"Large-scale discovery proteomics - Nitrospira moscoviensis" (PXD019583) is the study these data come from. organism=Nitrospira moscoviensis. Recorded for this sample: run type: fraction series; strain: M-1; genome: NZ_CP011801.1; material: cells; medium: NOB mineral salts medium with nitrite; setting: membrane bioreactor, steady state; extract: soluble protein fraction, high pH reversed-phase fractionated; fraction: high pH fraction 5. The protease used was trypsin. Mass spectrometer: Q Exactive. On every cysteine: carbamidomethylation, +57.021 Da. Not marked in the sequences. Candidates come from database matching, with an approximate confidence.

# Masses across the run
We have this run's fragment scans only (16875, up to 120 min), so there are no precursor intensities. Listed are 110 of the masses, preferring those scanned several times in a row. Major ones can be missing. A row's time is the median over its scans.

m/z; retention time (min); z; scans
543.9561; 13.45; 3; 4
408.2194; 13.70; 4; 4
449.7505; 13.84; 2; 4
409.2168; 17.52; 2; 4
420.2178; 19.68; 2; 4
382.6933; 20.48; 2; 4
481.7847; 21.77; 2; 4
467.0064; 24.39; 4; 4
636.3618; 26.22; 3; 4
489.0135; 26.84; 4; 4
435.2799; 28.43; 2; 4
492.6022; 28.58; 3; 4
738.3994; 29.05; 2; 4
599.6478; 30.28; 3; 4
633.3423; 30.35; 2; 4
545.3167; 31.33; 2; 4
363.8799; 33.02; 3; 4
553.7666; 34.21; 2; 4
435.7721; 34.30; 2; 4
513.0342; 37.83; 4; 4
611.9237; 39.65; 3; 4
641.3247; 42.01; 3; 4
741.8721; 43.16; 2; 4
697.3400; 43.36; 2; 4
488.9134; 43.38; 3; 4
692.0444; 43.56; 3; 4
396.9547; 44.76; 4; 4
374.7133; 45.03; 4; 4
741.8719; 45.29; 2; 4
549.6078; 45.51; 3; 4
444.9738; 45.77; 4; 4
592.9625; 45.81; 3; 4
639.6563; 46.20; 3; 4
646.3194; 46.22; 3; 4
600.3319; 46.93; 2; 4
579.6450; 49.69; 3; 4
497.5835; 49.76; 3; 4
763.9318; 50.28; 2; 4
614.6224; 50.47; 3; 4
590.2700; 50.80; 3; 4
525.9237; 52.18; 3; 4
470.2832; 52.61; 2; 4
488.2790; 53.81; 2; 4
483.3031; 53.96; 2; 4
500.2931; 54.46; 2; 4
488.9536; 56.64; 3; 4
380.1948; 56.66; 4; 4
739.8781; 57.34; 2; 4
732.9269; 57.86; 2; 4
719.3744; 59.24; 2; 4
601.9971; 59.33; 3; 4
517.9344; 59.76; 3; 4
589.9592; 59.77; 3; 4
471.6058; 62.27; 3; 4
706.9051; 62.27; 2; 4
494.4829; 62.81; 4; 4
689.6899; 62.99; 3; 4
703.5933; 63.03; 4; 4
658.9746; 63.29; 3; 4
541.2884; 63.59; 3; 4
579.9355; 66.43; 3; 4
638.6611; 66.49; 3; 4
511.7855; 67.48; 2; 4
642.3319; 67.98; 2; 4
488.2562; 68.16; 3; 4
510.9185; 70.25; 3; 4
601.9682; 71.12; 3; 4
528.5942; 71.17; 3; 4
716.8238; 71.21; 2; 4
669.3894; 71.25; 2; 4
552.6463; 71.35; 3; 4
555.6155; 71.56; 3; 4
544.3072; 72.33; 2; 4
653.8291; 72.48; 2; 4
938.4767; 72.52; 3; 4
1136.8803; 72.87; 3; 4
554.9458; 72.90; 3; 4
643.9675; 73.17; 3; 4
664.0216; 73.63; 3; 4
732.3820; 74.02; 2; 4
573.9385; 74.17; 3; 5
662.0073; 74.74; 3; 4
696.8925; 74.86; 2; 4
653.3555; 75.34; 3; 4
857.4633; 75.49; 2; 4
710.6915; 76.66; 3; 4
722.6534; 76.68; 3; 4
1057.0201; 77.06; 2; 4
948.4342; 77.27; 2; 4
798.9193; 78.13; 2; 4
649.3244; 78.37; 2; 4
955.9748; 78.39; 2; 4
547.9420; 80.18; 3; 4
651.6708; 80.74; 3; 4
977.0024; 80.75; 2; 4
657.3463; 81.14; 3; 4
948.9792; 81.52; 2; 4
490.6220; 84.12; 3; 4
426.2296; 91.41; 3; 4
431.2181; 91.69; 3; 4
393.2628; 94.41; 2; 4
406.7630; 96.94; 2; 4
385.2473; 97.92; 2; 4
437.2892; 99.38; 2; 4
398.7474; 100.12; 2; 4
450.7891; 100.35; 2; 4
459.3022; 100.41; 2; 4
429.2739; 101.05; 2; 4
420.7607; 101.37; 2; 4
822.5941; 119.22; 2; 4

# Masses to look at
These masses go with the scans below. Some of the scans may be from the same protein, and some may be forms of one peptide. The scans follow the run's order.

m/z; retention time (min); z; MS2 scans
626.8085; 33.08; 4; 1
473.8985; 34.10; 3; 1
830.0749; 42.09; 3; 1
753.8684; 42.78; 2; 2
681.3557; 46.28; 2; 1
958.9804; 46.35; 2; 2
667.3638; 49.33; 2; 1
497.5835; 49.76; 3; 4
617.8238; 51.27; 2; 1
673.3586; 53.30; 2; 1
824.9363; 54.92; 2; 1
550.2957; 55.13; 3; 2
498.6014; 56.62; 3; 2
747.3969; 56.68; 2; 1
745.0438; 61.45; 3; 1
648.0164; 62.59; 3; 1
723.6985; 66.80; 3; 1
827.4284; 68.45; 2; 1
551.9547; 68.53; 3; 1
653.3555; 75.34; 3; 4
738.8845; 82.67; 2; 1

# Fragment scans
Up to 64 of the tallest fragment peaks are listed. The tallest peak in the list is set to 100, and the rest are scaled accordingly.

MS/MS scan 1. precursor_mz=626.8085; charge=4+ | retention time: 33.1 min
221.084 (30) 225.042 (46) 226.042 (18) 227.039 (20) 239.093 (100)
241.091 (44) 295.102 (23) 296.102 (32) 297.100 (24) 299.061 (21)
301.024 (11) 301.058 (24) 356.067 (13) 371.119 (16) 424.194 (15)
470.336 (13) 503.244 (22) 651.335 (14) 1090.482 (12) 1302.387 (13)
First choice: AGHSAPAKGDLAPGAIPAM[Oxidation]AGGSPGKDS (60%)
Source protein: Uncharacterized protein (NITMOv2_0737, A0A0K2G889), if the peptide is right
Marked peaks: 424.194 b5; 503.244 y5; 651.335 b15²⁺; 1090.482 y12

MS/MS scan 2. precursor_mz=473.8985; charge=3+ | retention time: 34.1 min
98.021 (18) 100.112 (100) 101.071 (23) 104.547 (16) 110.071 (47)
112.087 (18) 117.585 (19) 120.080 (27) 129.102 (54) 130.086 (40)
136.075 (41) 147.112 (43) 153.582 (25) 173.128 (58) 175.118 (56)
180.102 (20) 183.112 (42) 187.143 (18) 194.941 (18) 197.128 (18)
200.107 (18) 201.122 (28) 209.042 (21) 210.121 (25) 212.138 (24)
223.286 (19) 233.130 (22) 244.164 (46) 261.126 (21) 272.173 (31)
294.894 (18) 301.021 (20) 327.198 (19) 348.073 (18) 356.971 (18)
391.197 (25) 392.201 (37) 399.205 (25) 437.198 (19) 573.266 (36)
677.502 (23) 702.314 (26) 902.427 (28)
First choice: GSLM[Oxidation]LSLESSHSR (90%)
Source protein: Putative zinc protease YmxG (ymxG, A0A0K2GIT6)
Marked peaks: 110.071 imm H; 112.087 imm R-NH3; 175.118 y1; 200.107 y3²⁺; 399.205 y3; 573.266 y5; 702.314 y6; 902.427 y8

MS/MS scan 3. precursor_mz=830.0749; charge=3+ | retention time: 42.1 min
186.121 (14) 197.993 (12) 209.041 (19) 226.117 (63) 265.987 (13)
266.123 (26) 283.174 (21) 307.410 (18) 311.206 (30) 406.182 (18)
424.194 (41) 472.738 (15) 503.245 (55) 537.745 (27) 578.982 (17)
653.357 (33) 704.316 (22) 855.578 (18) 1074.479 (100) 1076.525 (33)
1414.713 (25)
First choice: AGHSAPAKGDLAPGAIPAMAGGSPGKDS (60%)
Source protein: Uncharacterized protein (NITMOv2_0737, A0A0K2G889), if the peptide is right
Marked peaks: 186.121 int. KG; 226.117 int. APG; 266.123 b3; 283.174 int. PGK; 406.182 b5-H2O; 424.194 b5; 503.245 y5; 537.745 y12²⁺; 704.316 y8; 1074.479 y12

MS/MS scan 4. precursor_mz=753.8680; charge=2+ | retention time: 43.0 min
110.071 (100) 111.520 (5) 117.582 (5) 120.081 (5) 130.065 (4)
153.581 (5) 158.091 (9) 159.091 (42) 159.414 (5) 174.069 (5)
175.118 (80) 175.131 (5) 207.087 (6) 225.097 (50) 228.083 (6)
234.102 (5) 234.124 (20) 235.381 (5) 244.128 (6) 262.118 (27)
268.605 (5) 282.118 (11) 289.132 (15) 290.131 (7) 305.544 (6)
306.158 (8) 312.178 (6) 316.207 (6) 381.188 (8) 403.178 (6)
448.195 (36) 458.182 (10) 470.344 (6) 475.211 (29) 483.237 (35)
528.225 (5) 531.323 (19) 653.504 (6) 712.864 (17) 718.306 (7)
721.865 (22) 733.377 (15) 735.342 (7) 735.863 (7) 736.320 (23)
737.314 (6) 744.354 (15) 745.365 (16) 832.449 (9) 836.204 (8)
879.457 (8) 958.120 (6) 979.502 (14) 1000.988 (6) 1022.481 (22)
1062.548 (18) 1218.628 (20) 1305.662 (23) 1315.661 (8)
First choice: HSGVM[Oxidation]FVSDVAVSR (99%)
Source protein: Nitrogen regulatory protein P-II (NITMOv2_3003, A0A0K2GEN6)
Marked peaks: 110.071 imm H; 120.081 imm F; 158.091 y1-NH3; 175.118 y1; 207.087 b2-H2O; 225.097 b2; 244.128 int. SGV; 282.118 b3; 381.188 b4; 528.225 b5; 531.323 y5; 721.865 p-CH4SO²⁺; 733.377 y7; 832.449 y8; 1062.548 y10-CH4SO

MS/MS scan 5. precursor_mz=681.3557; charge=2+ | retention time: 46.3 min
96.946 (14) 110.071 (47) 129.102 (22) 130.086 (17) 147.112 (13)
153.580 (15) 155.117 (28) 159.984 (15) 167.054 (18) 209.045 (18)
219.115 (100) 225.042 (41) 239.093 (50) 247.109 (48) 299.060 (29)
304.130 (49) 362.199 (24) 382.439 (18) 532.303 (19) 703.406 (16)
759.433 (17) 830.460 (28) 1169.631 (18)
First choice: M[Oxidation]VGVEAGGLGIASGK (99%)
Source protein: Tryptophan synthase beta chain (trpB, A0A0K2GDL4)
Marked peaks: 129.102 y1-H2O; 130.086 y1-NH3; 147.112 y1; 219.115 a2; 247.109 b2; 304.130 b3; 362.199 y4; 532.303 y6; 759.433 y9; 830.460 y10

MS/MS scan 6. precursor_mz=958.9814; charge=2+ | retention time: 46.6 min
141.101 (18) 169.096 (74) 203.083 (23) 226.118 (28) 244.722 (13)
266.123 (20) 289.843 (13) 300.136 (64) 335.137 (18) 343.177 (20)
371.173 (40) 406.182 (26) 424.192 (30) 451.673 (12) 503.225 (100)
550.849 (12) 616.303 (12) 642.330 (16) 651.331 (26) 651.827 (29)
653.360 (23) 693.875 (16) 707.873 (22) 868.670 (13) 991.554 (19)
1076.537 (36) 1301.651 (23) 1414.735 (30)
First choice: AGHSAPAKGDLAPGAIPAMAGG (90%)
Source protein: Uncharacterized protein (NITMOv2_0737, A0A0K2G889)
Marked peaks: 141.101 int. AP-CO; 169.096 int. AP; 203.083 int. AM; 226.118 int. APG; 266.123 b3; 300.136 int. PAM; 335.137 y4; 371.173 int. PAMA; 406.182 b5-H2O; 424.192 b5; 503.225 y6; 616.303 y7; 642.330 b15-H2O²⁺; 651.331 b15²⁺; 651.827 b15²⁺ iso1; 707.873 b16²⁺; 1076.537 b12; 1301.651 b15; 1414.735 b16

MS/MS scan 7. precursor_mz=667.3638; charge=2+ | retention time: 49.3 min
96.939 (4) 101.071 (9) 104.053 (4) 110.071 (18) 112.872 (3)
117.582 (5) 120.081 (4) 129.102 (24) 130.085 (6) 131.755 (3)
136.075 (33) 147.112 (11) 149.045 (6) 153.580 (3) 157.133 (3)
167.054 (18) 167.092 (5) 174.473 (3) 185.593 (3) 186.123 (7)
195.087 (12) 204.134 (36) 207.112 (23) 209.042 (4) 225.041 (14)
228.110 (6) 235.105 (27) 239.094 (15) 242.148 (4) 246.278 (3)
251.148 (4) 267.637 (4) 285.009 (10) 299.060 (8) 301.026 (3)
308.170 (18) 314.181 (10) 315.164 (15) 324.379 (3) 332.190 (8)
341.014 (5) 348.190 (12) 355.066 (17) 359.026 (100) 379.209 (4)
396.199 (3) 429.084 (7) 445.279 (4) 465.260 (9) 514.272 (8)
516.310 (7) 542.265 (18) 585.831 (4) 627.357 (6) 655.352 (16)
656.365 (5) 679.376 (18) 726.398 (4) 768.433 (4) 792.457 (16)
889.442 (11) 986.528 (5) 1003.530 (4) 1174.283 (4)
First choice: YALGHIYALQGK (99%)
Source protein: Putative Type IV pilus biogenesis/stability protein PilW (NITMOv2_3688, A0A0K2GGJ3)
Marked peaks: 101.071 imm Q; 110.071 imm H; 129.102 y1-H2O; 130.085 y1-NH3; 136.075 imm Y; 147.112 y1; 167.092 int. GH-CO; 186.123 y2-H2O; 195.087 int. GH; 204.134 y2; 207.112 a2; 235.105 b2; 242.148 int. LQ; 251.148 int. HI; 308.170 int. LGH; 314.181 y3-H2O; 315.164 y3-NH3; 332.190 y3; 348.190 b3; 445.279 y4; 465.260 y8²⁺; 514.272 a5; 516.310 y5; 542.265 b5; 585.831 y11²⁺; 627.357 a6; 655.352 b6; 679.376 y6; 792.457 y7; 889.442 b8; 986.528 y9

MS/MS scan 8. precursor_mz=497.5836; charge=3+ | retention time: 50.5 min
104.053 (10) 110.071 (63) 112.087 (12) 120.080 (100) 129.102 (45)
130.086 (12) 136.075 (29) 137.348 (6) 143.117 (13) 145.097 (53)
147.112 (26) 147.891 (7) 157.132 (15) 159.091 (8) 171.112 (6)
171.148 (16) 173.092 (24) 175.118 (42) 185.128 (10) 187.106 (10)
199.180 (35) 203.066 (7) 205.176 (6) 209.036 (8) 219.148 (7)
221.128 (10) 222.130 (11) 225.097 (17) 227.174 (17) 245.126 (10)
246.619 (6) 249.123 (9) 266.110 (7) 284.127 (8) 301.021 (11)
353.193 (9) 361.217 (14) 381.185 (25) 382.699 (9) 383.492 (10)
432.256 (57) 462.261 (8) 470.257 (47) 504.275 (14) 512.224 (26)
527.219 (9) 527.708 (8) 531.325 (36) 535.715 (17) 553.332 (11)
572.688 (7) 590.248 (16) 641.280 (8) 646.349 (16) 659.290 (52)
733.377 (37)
Relative to scan 4, this peptide measures about 15.99 Da lighter. Shared peaks include scan 4's b2, b4, y1, y5 and y7. Shifted by that mass: scan 4's b5 to 512.224.
First choice: HSGVMFVSDVAVSR (99%)
Source protein: Nitrogen regulatory protein P-II (NITMOv2_3003, A0A0K2GEN6)
Marked peaks: 104.053 imm M; 110.071 imm H; 112.087 imm R-NH3; 120.080 imm F; 143.117 int. VA-CO; 171.112 int. VA; 175.118 y1; 187.106 int. VS; 203.066 int. SD; 225.097 b2; 245.126 y2-NH3; 353.193 a4; 361.217 y3; 381.185 b4; 432.256 y4; 512.224 b5; 531.325 y5; 641.280 b6-H2O; 646.349 y6; 659.290 b6; 733.377 y7

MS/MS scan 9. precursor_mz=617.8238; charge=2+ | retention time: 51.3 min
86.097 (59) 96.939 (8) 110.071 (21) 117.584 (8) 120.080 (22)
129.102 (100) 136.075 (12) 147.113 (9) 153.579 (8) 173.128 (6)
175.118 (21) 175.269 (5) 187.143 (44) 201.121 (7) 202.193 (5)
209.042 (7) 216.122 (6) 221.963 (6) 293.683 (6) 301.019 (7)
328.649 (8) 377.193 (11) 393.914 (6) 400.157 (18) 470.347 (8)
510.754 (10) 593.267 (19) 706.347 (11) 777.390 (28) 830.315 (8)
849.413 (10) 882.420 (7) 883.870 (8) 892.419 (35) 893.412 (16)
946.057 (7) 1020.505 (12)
First choice: TLKDAISEAMR (99%)
Source protein: Tryptophan synthase beta chain (trpB, A0A0K2GDL4)
Marked peaks: 86.097 imm L/I; 173.128 int. IS-CO; 175.118 y1; 187.143 a2; 201.121 int. IS; 377.193 y3; 510.754 y9²⁺; 593.267 y5; 706.347 y6; 777.390 y7; 892.419 y8; 1020.505 y9

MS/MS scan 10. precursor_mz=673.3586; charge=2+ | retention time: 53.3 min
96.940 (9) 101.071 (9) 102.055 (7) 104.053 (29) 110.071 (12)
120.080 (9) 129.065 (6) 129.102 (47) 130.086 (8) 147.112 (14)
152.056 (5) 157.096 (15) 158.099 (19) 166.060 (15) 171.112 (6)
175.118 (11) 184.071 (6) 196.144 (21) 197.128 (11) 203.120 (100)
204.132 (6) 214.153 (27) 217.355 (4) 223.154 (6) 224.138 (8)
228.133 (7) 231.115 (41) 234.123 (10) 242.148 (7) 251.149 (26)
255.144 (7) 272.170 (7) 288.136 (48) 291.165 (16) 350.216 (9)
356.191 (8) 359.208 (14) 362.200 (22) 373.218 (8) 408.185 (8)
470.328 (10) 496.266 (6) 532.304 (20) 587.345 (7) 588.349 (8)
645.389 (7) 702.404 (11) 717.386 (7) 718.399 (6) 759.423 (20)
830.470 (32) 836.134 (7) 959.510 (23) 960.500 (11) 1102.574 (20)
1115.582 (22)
Relative to scan 5, this peptide measures about 15.99 Da lighter. Recurring here: that scan's y1, y4, y6, y9 and y10. Shifted by that mass: scan 5's b2 to 231.115, b3 to 288.136.
First choice: MVGVEAGGLGIASGK (99%)
Source protein: Tryptophan synthase beta chain (trpB, A0A0K2GDL4)
Marked peaks: 101.071 int. AG-CO; 102.055 imm E; 104.053 imm M; 129.065 int. AG; 129.102 y1-H2O; 130.086 y1-NH3; 147.112 y1; 157.096 int. VG; 171.112 int. GL; 203.120 a2; 204.132 y2; 228.133 int. GGL; 231.115 b2; 242.148 int. GIA; 288.136 b3; 291.165 y3; 362.200 y4; 532.304 y6; 645.389 y7; 702.404 y8; 759.423 y9; 830.470 y10; 959.510 y11; 1115.582 y13

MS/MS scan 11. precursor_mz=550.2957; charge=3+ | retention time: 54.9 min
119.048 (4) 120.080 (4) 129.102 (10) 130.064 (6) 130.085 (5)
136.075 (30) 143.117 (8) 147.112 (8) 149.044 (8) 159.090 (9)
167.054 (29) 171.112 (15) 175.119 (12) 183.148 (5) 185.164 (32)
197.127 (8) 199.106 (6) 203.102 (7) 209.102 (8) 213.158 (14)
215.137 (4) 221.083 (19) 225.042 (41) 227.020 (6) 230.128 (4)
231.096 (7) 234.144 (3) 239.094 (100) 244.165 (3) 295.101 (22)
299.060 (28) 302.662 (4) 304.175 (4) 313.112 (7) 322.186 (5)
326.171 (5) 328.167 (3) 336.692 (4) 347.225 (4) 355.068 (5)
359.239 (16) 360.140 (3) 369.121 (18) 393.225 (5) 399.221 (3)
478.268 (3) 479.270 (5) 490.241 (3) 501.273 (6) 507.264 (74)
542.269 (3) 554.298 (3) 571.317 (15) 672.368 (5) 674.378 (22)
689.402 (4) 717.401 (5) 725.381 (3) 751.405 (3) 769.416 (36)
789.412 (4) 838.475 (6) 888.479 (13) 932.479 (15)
First choice: HALANPLYPTPDLAR (99%)
Source protein: Putative Type IV pilus biogenesis/stability protein PilW (NITMOv2_3688, A0A0K2GGJ3)
Marked peaks: 136.075 imm Y; 175.119 y1; 209.102 b2; 302.662 b6²⁺; 304.175 b3-H2O; 322.186 b3; 326.171 int. PDL; 359.239 y3; 393.225 b4; 479.270 a5; 490.241 b5-NH3; 507.264 b5; 571.317 y5; 672.368 y6; 689.402 a7; 717.401 b7; 751.405 y7-H2O; 769.416 y7; 932.479 y8
Further peaks fit a co-eluting peptide: LVVDPVMISK/2 at m/z 550.82, with 147.112 y1; 213.158 b2; 234.144 y2; 347.225 y3; 478.268 y4; 789.412 y7; 888.479 y8

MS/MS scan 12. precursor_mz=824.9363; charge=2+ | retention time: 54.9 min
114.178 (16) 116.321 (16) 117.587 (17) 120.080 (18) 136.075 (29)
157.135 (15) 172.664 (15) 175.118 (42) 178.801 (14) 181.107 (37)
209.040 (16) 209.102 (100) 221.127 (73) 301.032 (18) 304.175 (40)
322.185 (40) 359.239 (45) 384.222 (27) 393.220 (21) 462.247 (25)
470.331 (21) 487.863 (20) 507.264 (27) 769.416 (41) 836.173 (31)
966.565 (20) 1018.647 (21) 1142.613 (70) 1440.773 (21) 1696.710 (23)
Same neutral mass as scan 11, at another charge and at about the same time. Shared peaks include scan 11's b2, b3, b4, b5, y1, y3 and y7.
First choice: HALANPLYPTPDLAR (99%)
Source protein: Putative Type IV pilus biogenesis/stability protein PilW (NITMOv2_3688, A0A0K2GGJ3)
Marked peaks: 136.075 imm Y; 175.118 y1; 181.107 a2; 209.102 b2; 304.175 b3-H2O; 322.185 b3; 359.239 y3; 393.220 b4; 507.264 b5; 769.416 y7; 1142.613 y10; 1440.773 y13

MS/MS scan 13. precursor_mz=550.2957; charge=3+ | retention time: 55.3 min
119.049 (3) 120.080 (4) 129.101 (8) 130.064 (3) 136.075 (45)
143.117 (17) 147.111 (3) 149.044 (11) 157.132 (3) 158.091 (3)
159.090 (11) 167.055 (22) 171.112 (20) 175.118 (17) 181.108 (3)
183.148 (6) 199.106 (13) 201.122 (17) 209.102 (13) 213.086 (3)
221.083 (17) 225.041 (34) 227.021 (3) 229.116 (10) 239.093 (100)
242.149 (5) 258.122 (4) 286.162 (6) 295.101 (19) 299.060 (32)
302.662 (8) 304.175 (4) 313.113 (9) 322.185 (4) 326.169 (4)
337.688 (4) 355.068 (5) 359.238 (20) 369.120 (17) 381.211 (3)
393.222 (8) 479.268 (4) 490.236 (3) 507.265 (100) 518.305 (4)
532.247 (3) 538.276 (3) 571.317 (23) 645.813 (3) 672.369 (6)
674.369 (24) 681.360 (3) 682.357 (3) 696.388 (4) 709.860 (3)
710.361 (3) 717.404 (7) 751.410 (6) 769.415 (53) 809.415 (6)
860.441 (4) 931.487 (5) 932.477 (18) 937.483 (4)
Same precursor as scan 11 and at about the same time. Shared peaks include scan 11's b6²⁺, b7, y1, y3, y5, y6, y7 and y8.
First choice: HALANPLYPTPDLAR (99%)
Source protein: Putative Type IV pilus biogenesis/stability protein PilW (NITMOv2_3688, A0A0K2GGJ3)
Marked peaks: 136.075 imm Y; 158.091 y1-NH3; 171.112 int. PT-CO; 175.118 y1; 181.108 a2; 199.106 int. PT; 201.122 int. DL-CO; 209.102 b2; 213.086 int. PD; 229.116 int. DL; 286.162 y5²⁺; 302.662 b6²⁺; 304.175 b3-H2O; 322.185 b3; 326.169 int. PDL; 359.238 y3; 393.222 b4; 479.268 a5; 490.236 b5-NH3; 507.265 b5; 571.317 y5; 672.369 y6; 717.404 b7; 751.410 y7-H2O; 769.415 y7; 932.477 y8

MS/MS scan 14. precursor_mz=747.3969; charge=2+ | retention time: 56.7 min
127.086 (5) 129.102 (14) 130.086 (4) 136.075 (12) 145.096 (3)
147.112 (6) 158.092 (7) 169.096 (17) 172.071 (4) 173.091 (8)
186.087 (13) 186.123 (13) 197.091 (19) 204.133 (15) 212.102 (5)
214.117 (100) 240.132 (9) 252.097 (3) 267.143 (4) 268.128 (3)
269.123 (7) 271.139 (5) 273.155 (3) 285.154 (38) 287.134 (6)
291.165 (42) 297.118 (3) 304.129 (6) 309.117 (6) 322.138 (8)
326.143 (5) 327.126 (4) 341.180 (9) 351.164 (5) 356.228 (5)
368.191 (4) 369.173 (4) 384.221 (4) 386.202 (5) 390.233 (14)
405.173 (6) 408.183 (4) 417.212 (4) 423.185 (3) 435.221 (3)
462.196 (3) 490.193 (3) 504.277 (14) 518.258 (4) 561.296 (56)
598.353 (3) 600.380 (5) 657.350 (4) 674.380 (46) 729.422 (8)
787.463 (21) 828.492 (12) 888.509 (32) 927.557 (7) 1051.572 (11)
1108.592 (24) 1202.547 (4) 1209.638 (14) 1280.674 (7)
First choice: VNATGYTILGNVSGK (99%)
Source protein: Nitrogen regulatory protein P-II (NITMOv2_3003, A0A0K2GEN6)
Marked peaks: 129.102 y1-H2O; 130.086 y1-NH3; 136.075 imm Y; 145.096 int. AT-CO; 147.112 y1; 158.092 int. NA-CO; 172.071 int. GN; 173.091 int. AT; 186.087 int. NA; 186.123 a2; 197.091 b2-NH3; 204.133 y2; 214.117 b2; 267.143 b3-H2O; 268.128 b3-NH3; 269.123 int. NAT-H2O; 271.139 int. GNV; 273.155 y3-H2O; 285.154 b3; 287.134 int. NAT; 291.165 y3; 304.129 int. TGY-H2O; 322.138 int. TGY; 368.191 b4-H2O; 369.173 b4-NH3; 384.221 int. LGNV; 386.202 b4; 390.233 y4; 423.185 int. TGYT; 435.221 int. GYTI; 504.277 y5; 561.296 y6; 657.350 y7-NH3; 674.380 y7; 787.463 y8; 888.509 y9; 1051.572 y10; 1108.592 y11; 1209.638 y12; 1280.674 y13

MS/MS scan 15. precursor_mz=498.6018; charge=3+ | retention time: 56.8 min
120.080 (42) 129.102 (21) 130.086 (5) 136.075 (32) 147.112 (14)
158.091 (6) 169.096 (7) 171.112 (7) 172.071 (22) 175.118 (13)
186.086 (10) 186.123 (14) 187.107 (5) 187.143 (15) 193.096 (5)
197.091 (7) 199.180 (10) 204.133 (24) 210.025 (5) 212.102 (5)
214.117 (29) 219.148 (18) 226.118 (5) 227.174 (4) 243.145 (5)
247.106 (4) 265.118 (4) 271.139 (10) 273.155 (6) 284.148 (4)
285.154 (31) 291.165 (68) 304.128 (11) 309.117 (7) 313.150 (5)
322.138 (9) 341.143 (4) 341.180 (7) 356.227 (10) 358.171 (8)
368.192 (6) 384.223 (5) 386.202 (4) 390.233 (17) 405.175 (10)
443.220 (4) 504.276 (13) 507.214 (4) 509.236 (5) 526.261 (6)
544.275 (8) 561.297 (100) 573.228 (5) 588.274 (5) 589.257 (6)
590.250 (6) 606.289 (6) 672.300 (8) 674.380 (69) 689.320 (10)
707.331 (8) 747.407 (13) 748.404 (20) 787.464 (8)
Same neutral mass as scan 14, in a different charge state and at about the same time. Recurring here: that scan's y1, y2, y3, y4, y5, y6, y7 and y8.
First choice: VNATGYTILGNVSGK (99%)
Source protein: Nitrogen regulatory protein P-II (NITMOv2_3003, A0A0K2GEN6)
Marked peaks: 129.102 y1-H2O; 130.086 y1-NH3; 136.075 imm Y; 147.112 y1; 158.091 int. NA-CO; 171.112 int. LG; 172.071 int. GN; 186.086 int. NA; 186.123 a2; 187.107 y2-NH3; 197.091 b2-NH3; 199.180 int. IL-CO; 204.133 y2; 214.117 b2; 227.174 int. IL; 247.106 int. YT-H2O; 265.118 int. YT; 271.139 int. GNV; 273.155 y3-H2O; 285.154 b3; 291.165 y3; 304.128 int. TGY-H2O; 322.138 int. TGY; 358.171 int. GNVS; 368.192 b4-H2O; 384.223 int. LGNV; 386.202 b4; 390.233 y4; 443.220 b5; 504.276 y5; 544.275 y6-NH3; 561.297 y6; 588.274 b6-H2O; 589.257 b6-NH3; 606.289 b6; 674.380 y7; 689.320 b7-H2O; 707.331 b7; 787.464 y8

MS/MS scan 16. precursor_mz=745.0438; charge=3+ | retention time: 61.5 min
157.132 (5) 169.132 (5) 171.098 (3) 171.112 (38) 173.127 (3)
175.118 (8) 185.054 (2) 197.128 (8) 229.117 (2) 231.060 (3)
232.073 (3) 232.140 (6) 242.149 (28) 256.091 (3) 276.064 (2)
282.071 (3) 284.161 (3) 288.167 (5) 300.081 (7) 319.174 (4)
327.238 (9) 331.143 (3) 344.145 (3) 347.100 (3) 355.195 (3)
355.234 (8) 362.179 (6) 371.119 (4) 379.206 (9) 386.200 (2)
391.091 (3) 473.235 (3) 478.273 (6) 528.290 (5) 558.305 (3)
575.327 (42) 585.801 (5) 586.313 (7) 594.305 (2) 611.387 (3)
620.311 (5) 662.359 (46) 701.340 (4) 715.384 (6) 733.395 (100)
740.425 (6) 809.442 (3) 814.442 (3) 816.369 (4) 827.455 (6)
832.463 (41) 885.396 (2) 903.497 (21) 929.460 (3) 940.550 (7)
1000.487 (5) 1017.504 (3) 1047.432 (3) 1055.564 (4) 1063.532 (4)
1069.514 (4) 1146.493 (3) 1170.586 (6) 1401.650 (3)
First choice: VAAIKQESLDDCAVASPVFGR (99%)
Source protein: TniQ domain-containing protein (NITMOv2_0117, A0A0K2G7H6)
Marked peaks: 169.132 int. PV-CO; 171.112 b2; 175.118 y1; 197.128 int. PV; 229.117 int. LD; 231.060 int. DD; 232.073 int. CA; 232.140 y2; 242.149 b3; 276.064 int. DC; 284.161 int. SPV; 288.167 y5²⁺; 327.238 a4; 331.143 int. CAV; 344.145 int. LDD; 347.100 int. DCA; 355.195 int. VASP; 355.234 b4; 362.179 y3-NH3; 379.206 y3; 386.200 int. KQE; 391.091 int. DDC; 473.235 int. KQES; 478.273 y4; 528.290 b10²⁺; 558.305 y5-NH3; 575.327 y5; 585.801 b11²⁺; 611.387 b6; 662.359 y6; 701.340 b13²⁺; 715.384 y7-H2O; 733.395 y7; 740.425 b7; 809.442 b8-H2O; 814.442 y8-H2O; 827.455 b8; 832.463 y8; 903.497 y9; 940.550 b9; 1055.564 b10; 1063.532 y10; 1170.586 b11; 1401.650 b13

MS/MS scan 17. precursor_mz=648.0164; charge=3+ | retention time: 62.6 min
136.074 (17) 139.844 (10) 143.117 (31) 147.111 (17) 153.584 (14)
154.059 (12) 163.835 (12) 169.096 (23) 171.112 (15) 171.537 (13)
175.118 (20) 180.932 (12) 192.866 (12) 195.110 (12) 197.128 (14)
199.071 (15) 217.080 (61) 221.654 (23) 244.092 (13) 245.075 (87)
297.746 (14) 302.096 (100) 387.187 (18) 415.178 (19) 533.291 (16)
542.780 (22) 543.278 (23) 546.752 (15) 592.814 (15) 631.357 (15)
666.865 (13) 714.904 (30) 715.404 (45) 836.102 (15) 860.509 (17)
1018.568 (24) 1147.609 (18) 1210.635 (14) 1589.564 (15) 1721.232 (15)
First choice: DEGIVPALESAHAVAHVVK (90%)
Source protein: Tryptophan synthase beta chain (trpB, A0A0K2GDL4)
Marked peaks: 143.117 int. GI-CO; 147.111 y1; 169.096 int. PA; 171.112 int. GI; 197.128 int. VP; 217.080 a2; 245.075 b2; 302.096 b3; 387.187 a4; 415.178 b4; 714.904 y14²⁺; 715.404 y14²⁺ iso1; 860.509 y8; 1018.568 y10; 1147.609 y11

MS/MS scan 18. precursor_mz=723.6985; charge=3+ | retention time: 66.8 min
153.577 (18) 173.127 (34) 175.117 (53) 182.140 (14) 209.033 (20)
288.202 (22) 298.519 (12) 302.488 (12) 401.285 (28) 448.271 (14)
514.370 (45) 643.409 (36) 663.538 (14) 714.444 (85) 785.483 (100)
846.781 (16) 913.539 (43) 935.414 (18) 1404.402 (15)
First choice: VTTM[Oxidation]DKGGEYGTQAAELLLR (90%)
Source protein: Putative Type IV pilus biogenesis/stability protein PilW (NITMOv2_3688, A0A0K2GGJ3)
Marked peaks: 173.127 a2; 175.117 y1; 288.202 y2; 401.285 y3; 448.271 y8-H2O²⁺; 514.370 y4; 643.409 y5; 714.444 y6; 785.483 y7; 913.539 y8; 935.414 b9

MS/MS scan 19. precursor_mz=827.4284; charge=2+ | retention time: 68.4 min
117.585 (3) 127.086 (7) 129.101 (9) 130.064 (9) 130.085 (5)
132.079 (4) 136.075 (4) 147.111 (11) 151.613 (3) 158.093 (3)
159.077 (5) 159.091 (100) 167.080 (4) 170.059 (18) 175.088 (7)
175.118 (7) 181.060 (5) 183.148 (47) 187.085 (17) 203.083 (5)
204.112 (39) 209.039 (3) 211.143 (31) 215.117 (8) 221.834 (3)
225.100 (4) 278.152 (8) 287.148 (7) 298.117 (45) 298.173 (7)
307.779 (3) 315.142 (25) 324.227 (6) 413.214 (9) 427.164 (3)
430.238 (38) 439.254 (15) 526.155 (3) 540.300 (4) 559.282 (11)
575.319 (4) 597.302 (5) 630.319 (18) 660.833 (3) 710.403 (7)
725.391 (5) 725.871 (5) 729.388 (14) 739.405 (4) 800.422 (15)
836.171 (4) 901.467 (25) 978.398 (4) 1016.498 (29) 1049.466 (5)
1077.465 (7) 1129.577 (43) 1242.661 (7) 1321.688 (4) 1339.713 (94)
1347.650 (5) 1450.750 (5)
First choice: WQPILDTAVAEPSAR (99%)
Source protein: Glycogen operon protein GlgX-like protein (glgX, A0A0K2GH55)
Marked peaks: 158.093 y1-NH3; 159.077 int. SA; 159.091 imm W; 175.118 y1; 183.148 int. PI-CO; 211.143 int. PI; 287.148 a2; 298.117 b2-NH3; 315.142 b2; 324.227 int. PIL; 413.214 y4-NH3; 430.238 y4; 439.254 int. PILD; 540.300 int. PILDT; 559.282 y5; 630.319 y6; 725.391 y14-H2O²⁺; 725.871 y14-NH3²⁺; 729.388 y7; 800.422 y8; 901.467 y9; 1016.498 y10; 1129.577 y11; 1242.661 y12; 1339.713 y13; 1450.750 y14-NH3

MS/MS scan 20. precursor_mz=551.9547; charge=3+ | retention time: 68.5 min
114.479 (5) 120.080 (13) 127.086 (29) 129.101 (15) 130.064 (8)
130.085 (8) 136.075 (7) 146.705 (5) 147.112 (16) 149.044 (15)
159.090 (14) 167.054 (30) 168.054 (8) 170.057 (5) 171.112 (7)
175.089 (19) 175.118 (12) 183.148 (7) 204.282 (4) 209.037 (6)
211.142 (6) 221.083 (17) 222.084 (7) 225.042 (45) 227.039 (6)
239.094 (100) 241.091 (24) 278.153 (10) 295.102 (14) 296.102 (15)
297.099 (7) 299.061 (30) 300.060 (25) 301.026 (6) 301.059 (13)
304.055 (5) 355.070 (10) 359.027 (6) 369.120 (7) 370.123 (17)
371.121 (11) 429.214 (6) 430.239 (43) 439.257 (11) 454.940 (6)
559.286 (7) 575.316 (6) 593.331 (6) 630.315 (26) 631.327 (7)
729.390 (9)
Same neutral mass as scan 19, in a different charge state and at about the same time. The peaks in common include scan 19's y1, y4, y5, y6 and y7.
First choice: WQPILDTAVAEPSAR (90%)
Source protein: Glycogen operon protein GlgX-like protein (glgX, A0A0K2GH55)
Marked peaks: 159.090 imm W; 175.118 y1; 430.239 y4; 559.286 y5; 630.315 y6; 729.390 y7

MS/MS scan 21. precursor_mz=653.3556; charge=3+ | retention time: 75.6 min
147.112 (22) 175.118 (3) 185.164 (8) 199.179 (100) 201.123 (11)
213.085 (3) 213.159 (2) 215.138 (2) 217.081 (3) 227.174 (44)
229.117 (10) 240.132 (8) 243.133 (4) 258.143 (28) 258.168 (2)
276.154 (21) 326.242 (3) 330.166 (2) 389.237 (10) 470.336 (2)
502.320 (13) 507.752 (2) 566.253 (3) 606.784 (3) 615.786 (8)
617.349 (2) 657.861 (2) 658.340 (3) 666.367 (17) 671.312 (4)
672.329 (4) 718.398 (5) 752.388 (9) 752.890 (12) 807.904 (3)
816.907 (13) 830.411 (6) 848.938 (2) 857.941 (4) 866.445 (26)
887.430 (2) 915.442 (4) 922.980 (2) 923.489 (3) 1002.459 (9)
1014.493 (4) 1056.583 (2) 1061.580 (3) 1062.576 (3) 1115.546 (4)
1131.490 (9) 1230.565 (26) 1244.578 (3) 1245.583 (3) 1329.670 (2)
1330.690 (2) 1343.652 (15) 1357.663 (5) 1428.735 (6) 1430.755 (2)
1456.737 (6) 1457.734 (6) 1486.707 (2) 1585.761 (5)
First choice: IIVEGDNRPFVTDLLEK (99%)
Source protein: Nitrogen regulatory protein P-II (NITMOv2_3003, A0A0K2GEN6)
Marked peaks: 147.112 y1; 185.164 int. IV-CO; 199.179 a2; 201.123 int. VT; 213.159 int. IV; 215.138 int. LE-CO; 217.081 int. TD; 227.174 b2; 229.117 int. VE; 243.133 int. LE; 258.143 y2-H2O; 276.154 y2; 326.242 b3; 330.166 int. TDL; 389.237 y3; 502.320 y4; 617.349 y5; 666.367 y11²⁺; 718.398 y6; 752.388 y13²⁺; 752.890 y13²⁺ iso1; 807.904 y14-H2O²⁺; 816.907 y14²⁺; 866.445 y15²⁺; 922.980 y16²⁺; 923.489 y16²⁺ iso1; 1061.580 y9; 1062.576 y9 iso1; 1428.735 y12-H2O; 1456.737 b13; 1457.734 b13 iso1

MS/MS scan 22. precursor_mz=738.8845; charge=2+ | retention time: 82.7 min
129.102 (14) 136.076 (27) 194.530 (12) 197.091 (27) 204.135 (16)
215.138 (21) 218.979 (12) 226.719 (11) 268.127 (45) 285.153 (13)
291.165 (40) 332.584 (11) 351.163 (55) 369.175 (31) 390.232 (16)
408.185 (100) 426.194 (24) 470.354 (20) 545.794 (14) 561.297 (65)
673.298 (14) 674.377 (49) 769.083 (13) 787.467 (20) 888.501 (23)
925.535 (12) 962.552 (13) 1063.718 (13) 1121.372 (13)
Relative to scan 14, the neutral mass is about 17.02 Da lighter. Shared peaks include that scan's y2, y3, y4, y6, y7, y8 and y9. Shifted by that mass: scan 14's b2 to 197.091, b3 to 268.127, b4 to 369.175.
First choice: VN[Ammonia-loss]ATGYTILGNVSGK (70%)
Source protein: Nitrogen regulatory protein P-II (NITMOv2_3003, A0A0K2GEN6), if the peptide is right
Marked peaks: 129.102 y1-H2O; 136.076 imm Y; 197.091 b2; 204.135 y2; 215.138 int. TI; 268.127 b3; 285.153 int. LGN; 291.165 y3; 351.163 b4-H2O; 369.175 b4; 390.232 y4; 408.185 b5-H2O; 426.194 b5; 545.794 y11-H2O²⁺; 561.297 y6; 674.377 y7; 787.467 y8; 888.501 y9

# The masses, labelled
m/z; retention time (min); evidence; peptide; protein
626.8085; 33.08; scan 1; AGHSAPAKGDLAPGAIPAM[Oxidation]AGGSPGKDS (uncertain); Uncharacterized protein (A0A0K2G889), if the peptide is right
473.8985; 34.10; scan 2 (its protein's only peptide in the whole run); GSLM[Oxidation]LSLESSHSR; ymxG (rests on one peptide)
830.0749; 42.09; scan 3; AGHSAPAKGDLAPGAIPAMAGGSPGKDS (uncertain); Uncharacterized protein (A0A0K2G889), if the peptide is right
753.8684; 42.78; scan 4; HSGVM[Oxidation]FVSDVAVSR; Nitrogen regulatory protein P-II (A0A0K2GEN6)
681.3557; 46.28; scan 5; M[Oxidation]VGVEAGGLGIASGK; trpB
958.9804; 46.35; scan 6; AGHSAPAKGDLAPGAIPAMAGG; Uncharacterized protein (A0A0K2G889)
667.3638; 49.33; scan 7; YALGHIYALQGK; Putative Type IV pilus biogenesis/stability protein PilW (A0A0K2GGJ3)
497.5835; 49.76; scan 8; HSGVMFVSDVAVSR; Nitrogen regulatory protein P-II (A0A0K2GEN6)
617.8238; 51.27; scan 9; TLKDAISEAMR; trpB
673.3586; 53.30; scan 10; MVGVEAGGLGIASGK; trpB
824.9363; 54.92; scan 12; HALANPLYPTPDLAR; Putative Type IV pilus biogenesis/stability protein PilW (A0A0K2GGJ3)
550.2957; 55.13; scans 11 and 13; HALANPLYPTPDLAR; Putative Type IV pilus biogenesis/stability protein PilW (A0A0K2GGJ3)
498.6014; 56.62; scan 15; VNATGYTILGNVSGK; Nitrogen regulatory protein P-II (A0A0K2GEN6)
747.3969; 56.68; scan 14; VNATGYTILGNVSGK; Nitrogen regulatory protein P-II (A0A0K2GEN6)
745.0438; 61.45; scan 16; VAAIKQESLDDCAVASPVFGR; TniQ domain-containing protein (A0A0K2G7H6)
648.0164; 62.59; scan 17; DEGIVPALESAHAVAHVVK; trpB
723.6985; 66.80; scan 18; VTTM[Oxidation]DKGGEYGTQAAELLLR; Putative Type IV pilus biogenesis/stability protein PilW (A0A0K2GGJ3)
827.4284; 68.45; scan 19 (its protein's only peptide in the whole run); WQPILDTAVAEPSAR; glgX (rests on one peptide)
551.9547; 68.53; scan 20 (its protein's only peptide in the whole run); WQPILDTAVAEPSAR; glgX (rests on one peptide)
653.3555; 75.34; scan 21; IIVEGDNRPFVTDLLEK; Nitrogen regulatory protein P-II (A0A0K2GEN6)
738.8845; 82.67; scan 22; VN[Ammonia-loss]ATGYTILGNVSGK (uncertain); Nitrogen regulatory protein P-II (A0A0K2GEN6), if the peptide is right

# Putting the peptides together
- Scans 4, 8, 14, 15 and 21: 3 peptides of Nitrogen regulatory protein P-II (NITMOv2_3003, A0A0K2GEN6). These scans cover residues 6-37 and 81-94 of its 98 residues. Scan 22 may belong here too.
- Scans 5, 9, 10 and 17: 3 peptides of Tryptophan synthase beta chain (trpB, A0A0K2GDL4). These scans cover residues 150-160, 237-251 and 327-345 of its 379 residues.
- Scans 7, 11, 12, 13 and 18: 3 peptides of Putative Type IV pilus biogenesis/stability protein PilW (NITMOv2_3688, A0A0K2GGJ3). These scans cover residues 83-94, 138-152 and 212-231 of its 234 residues.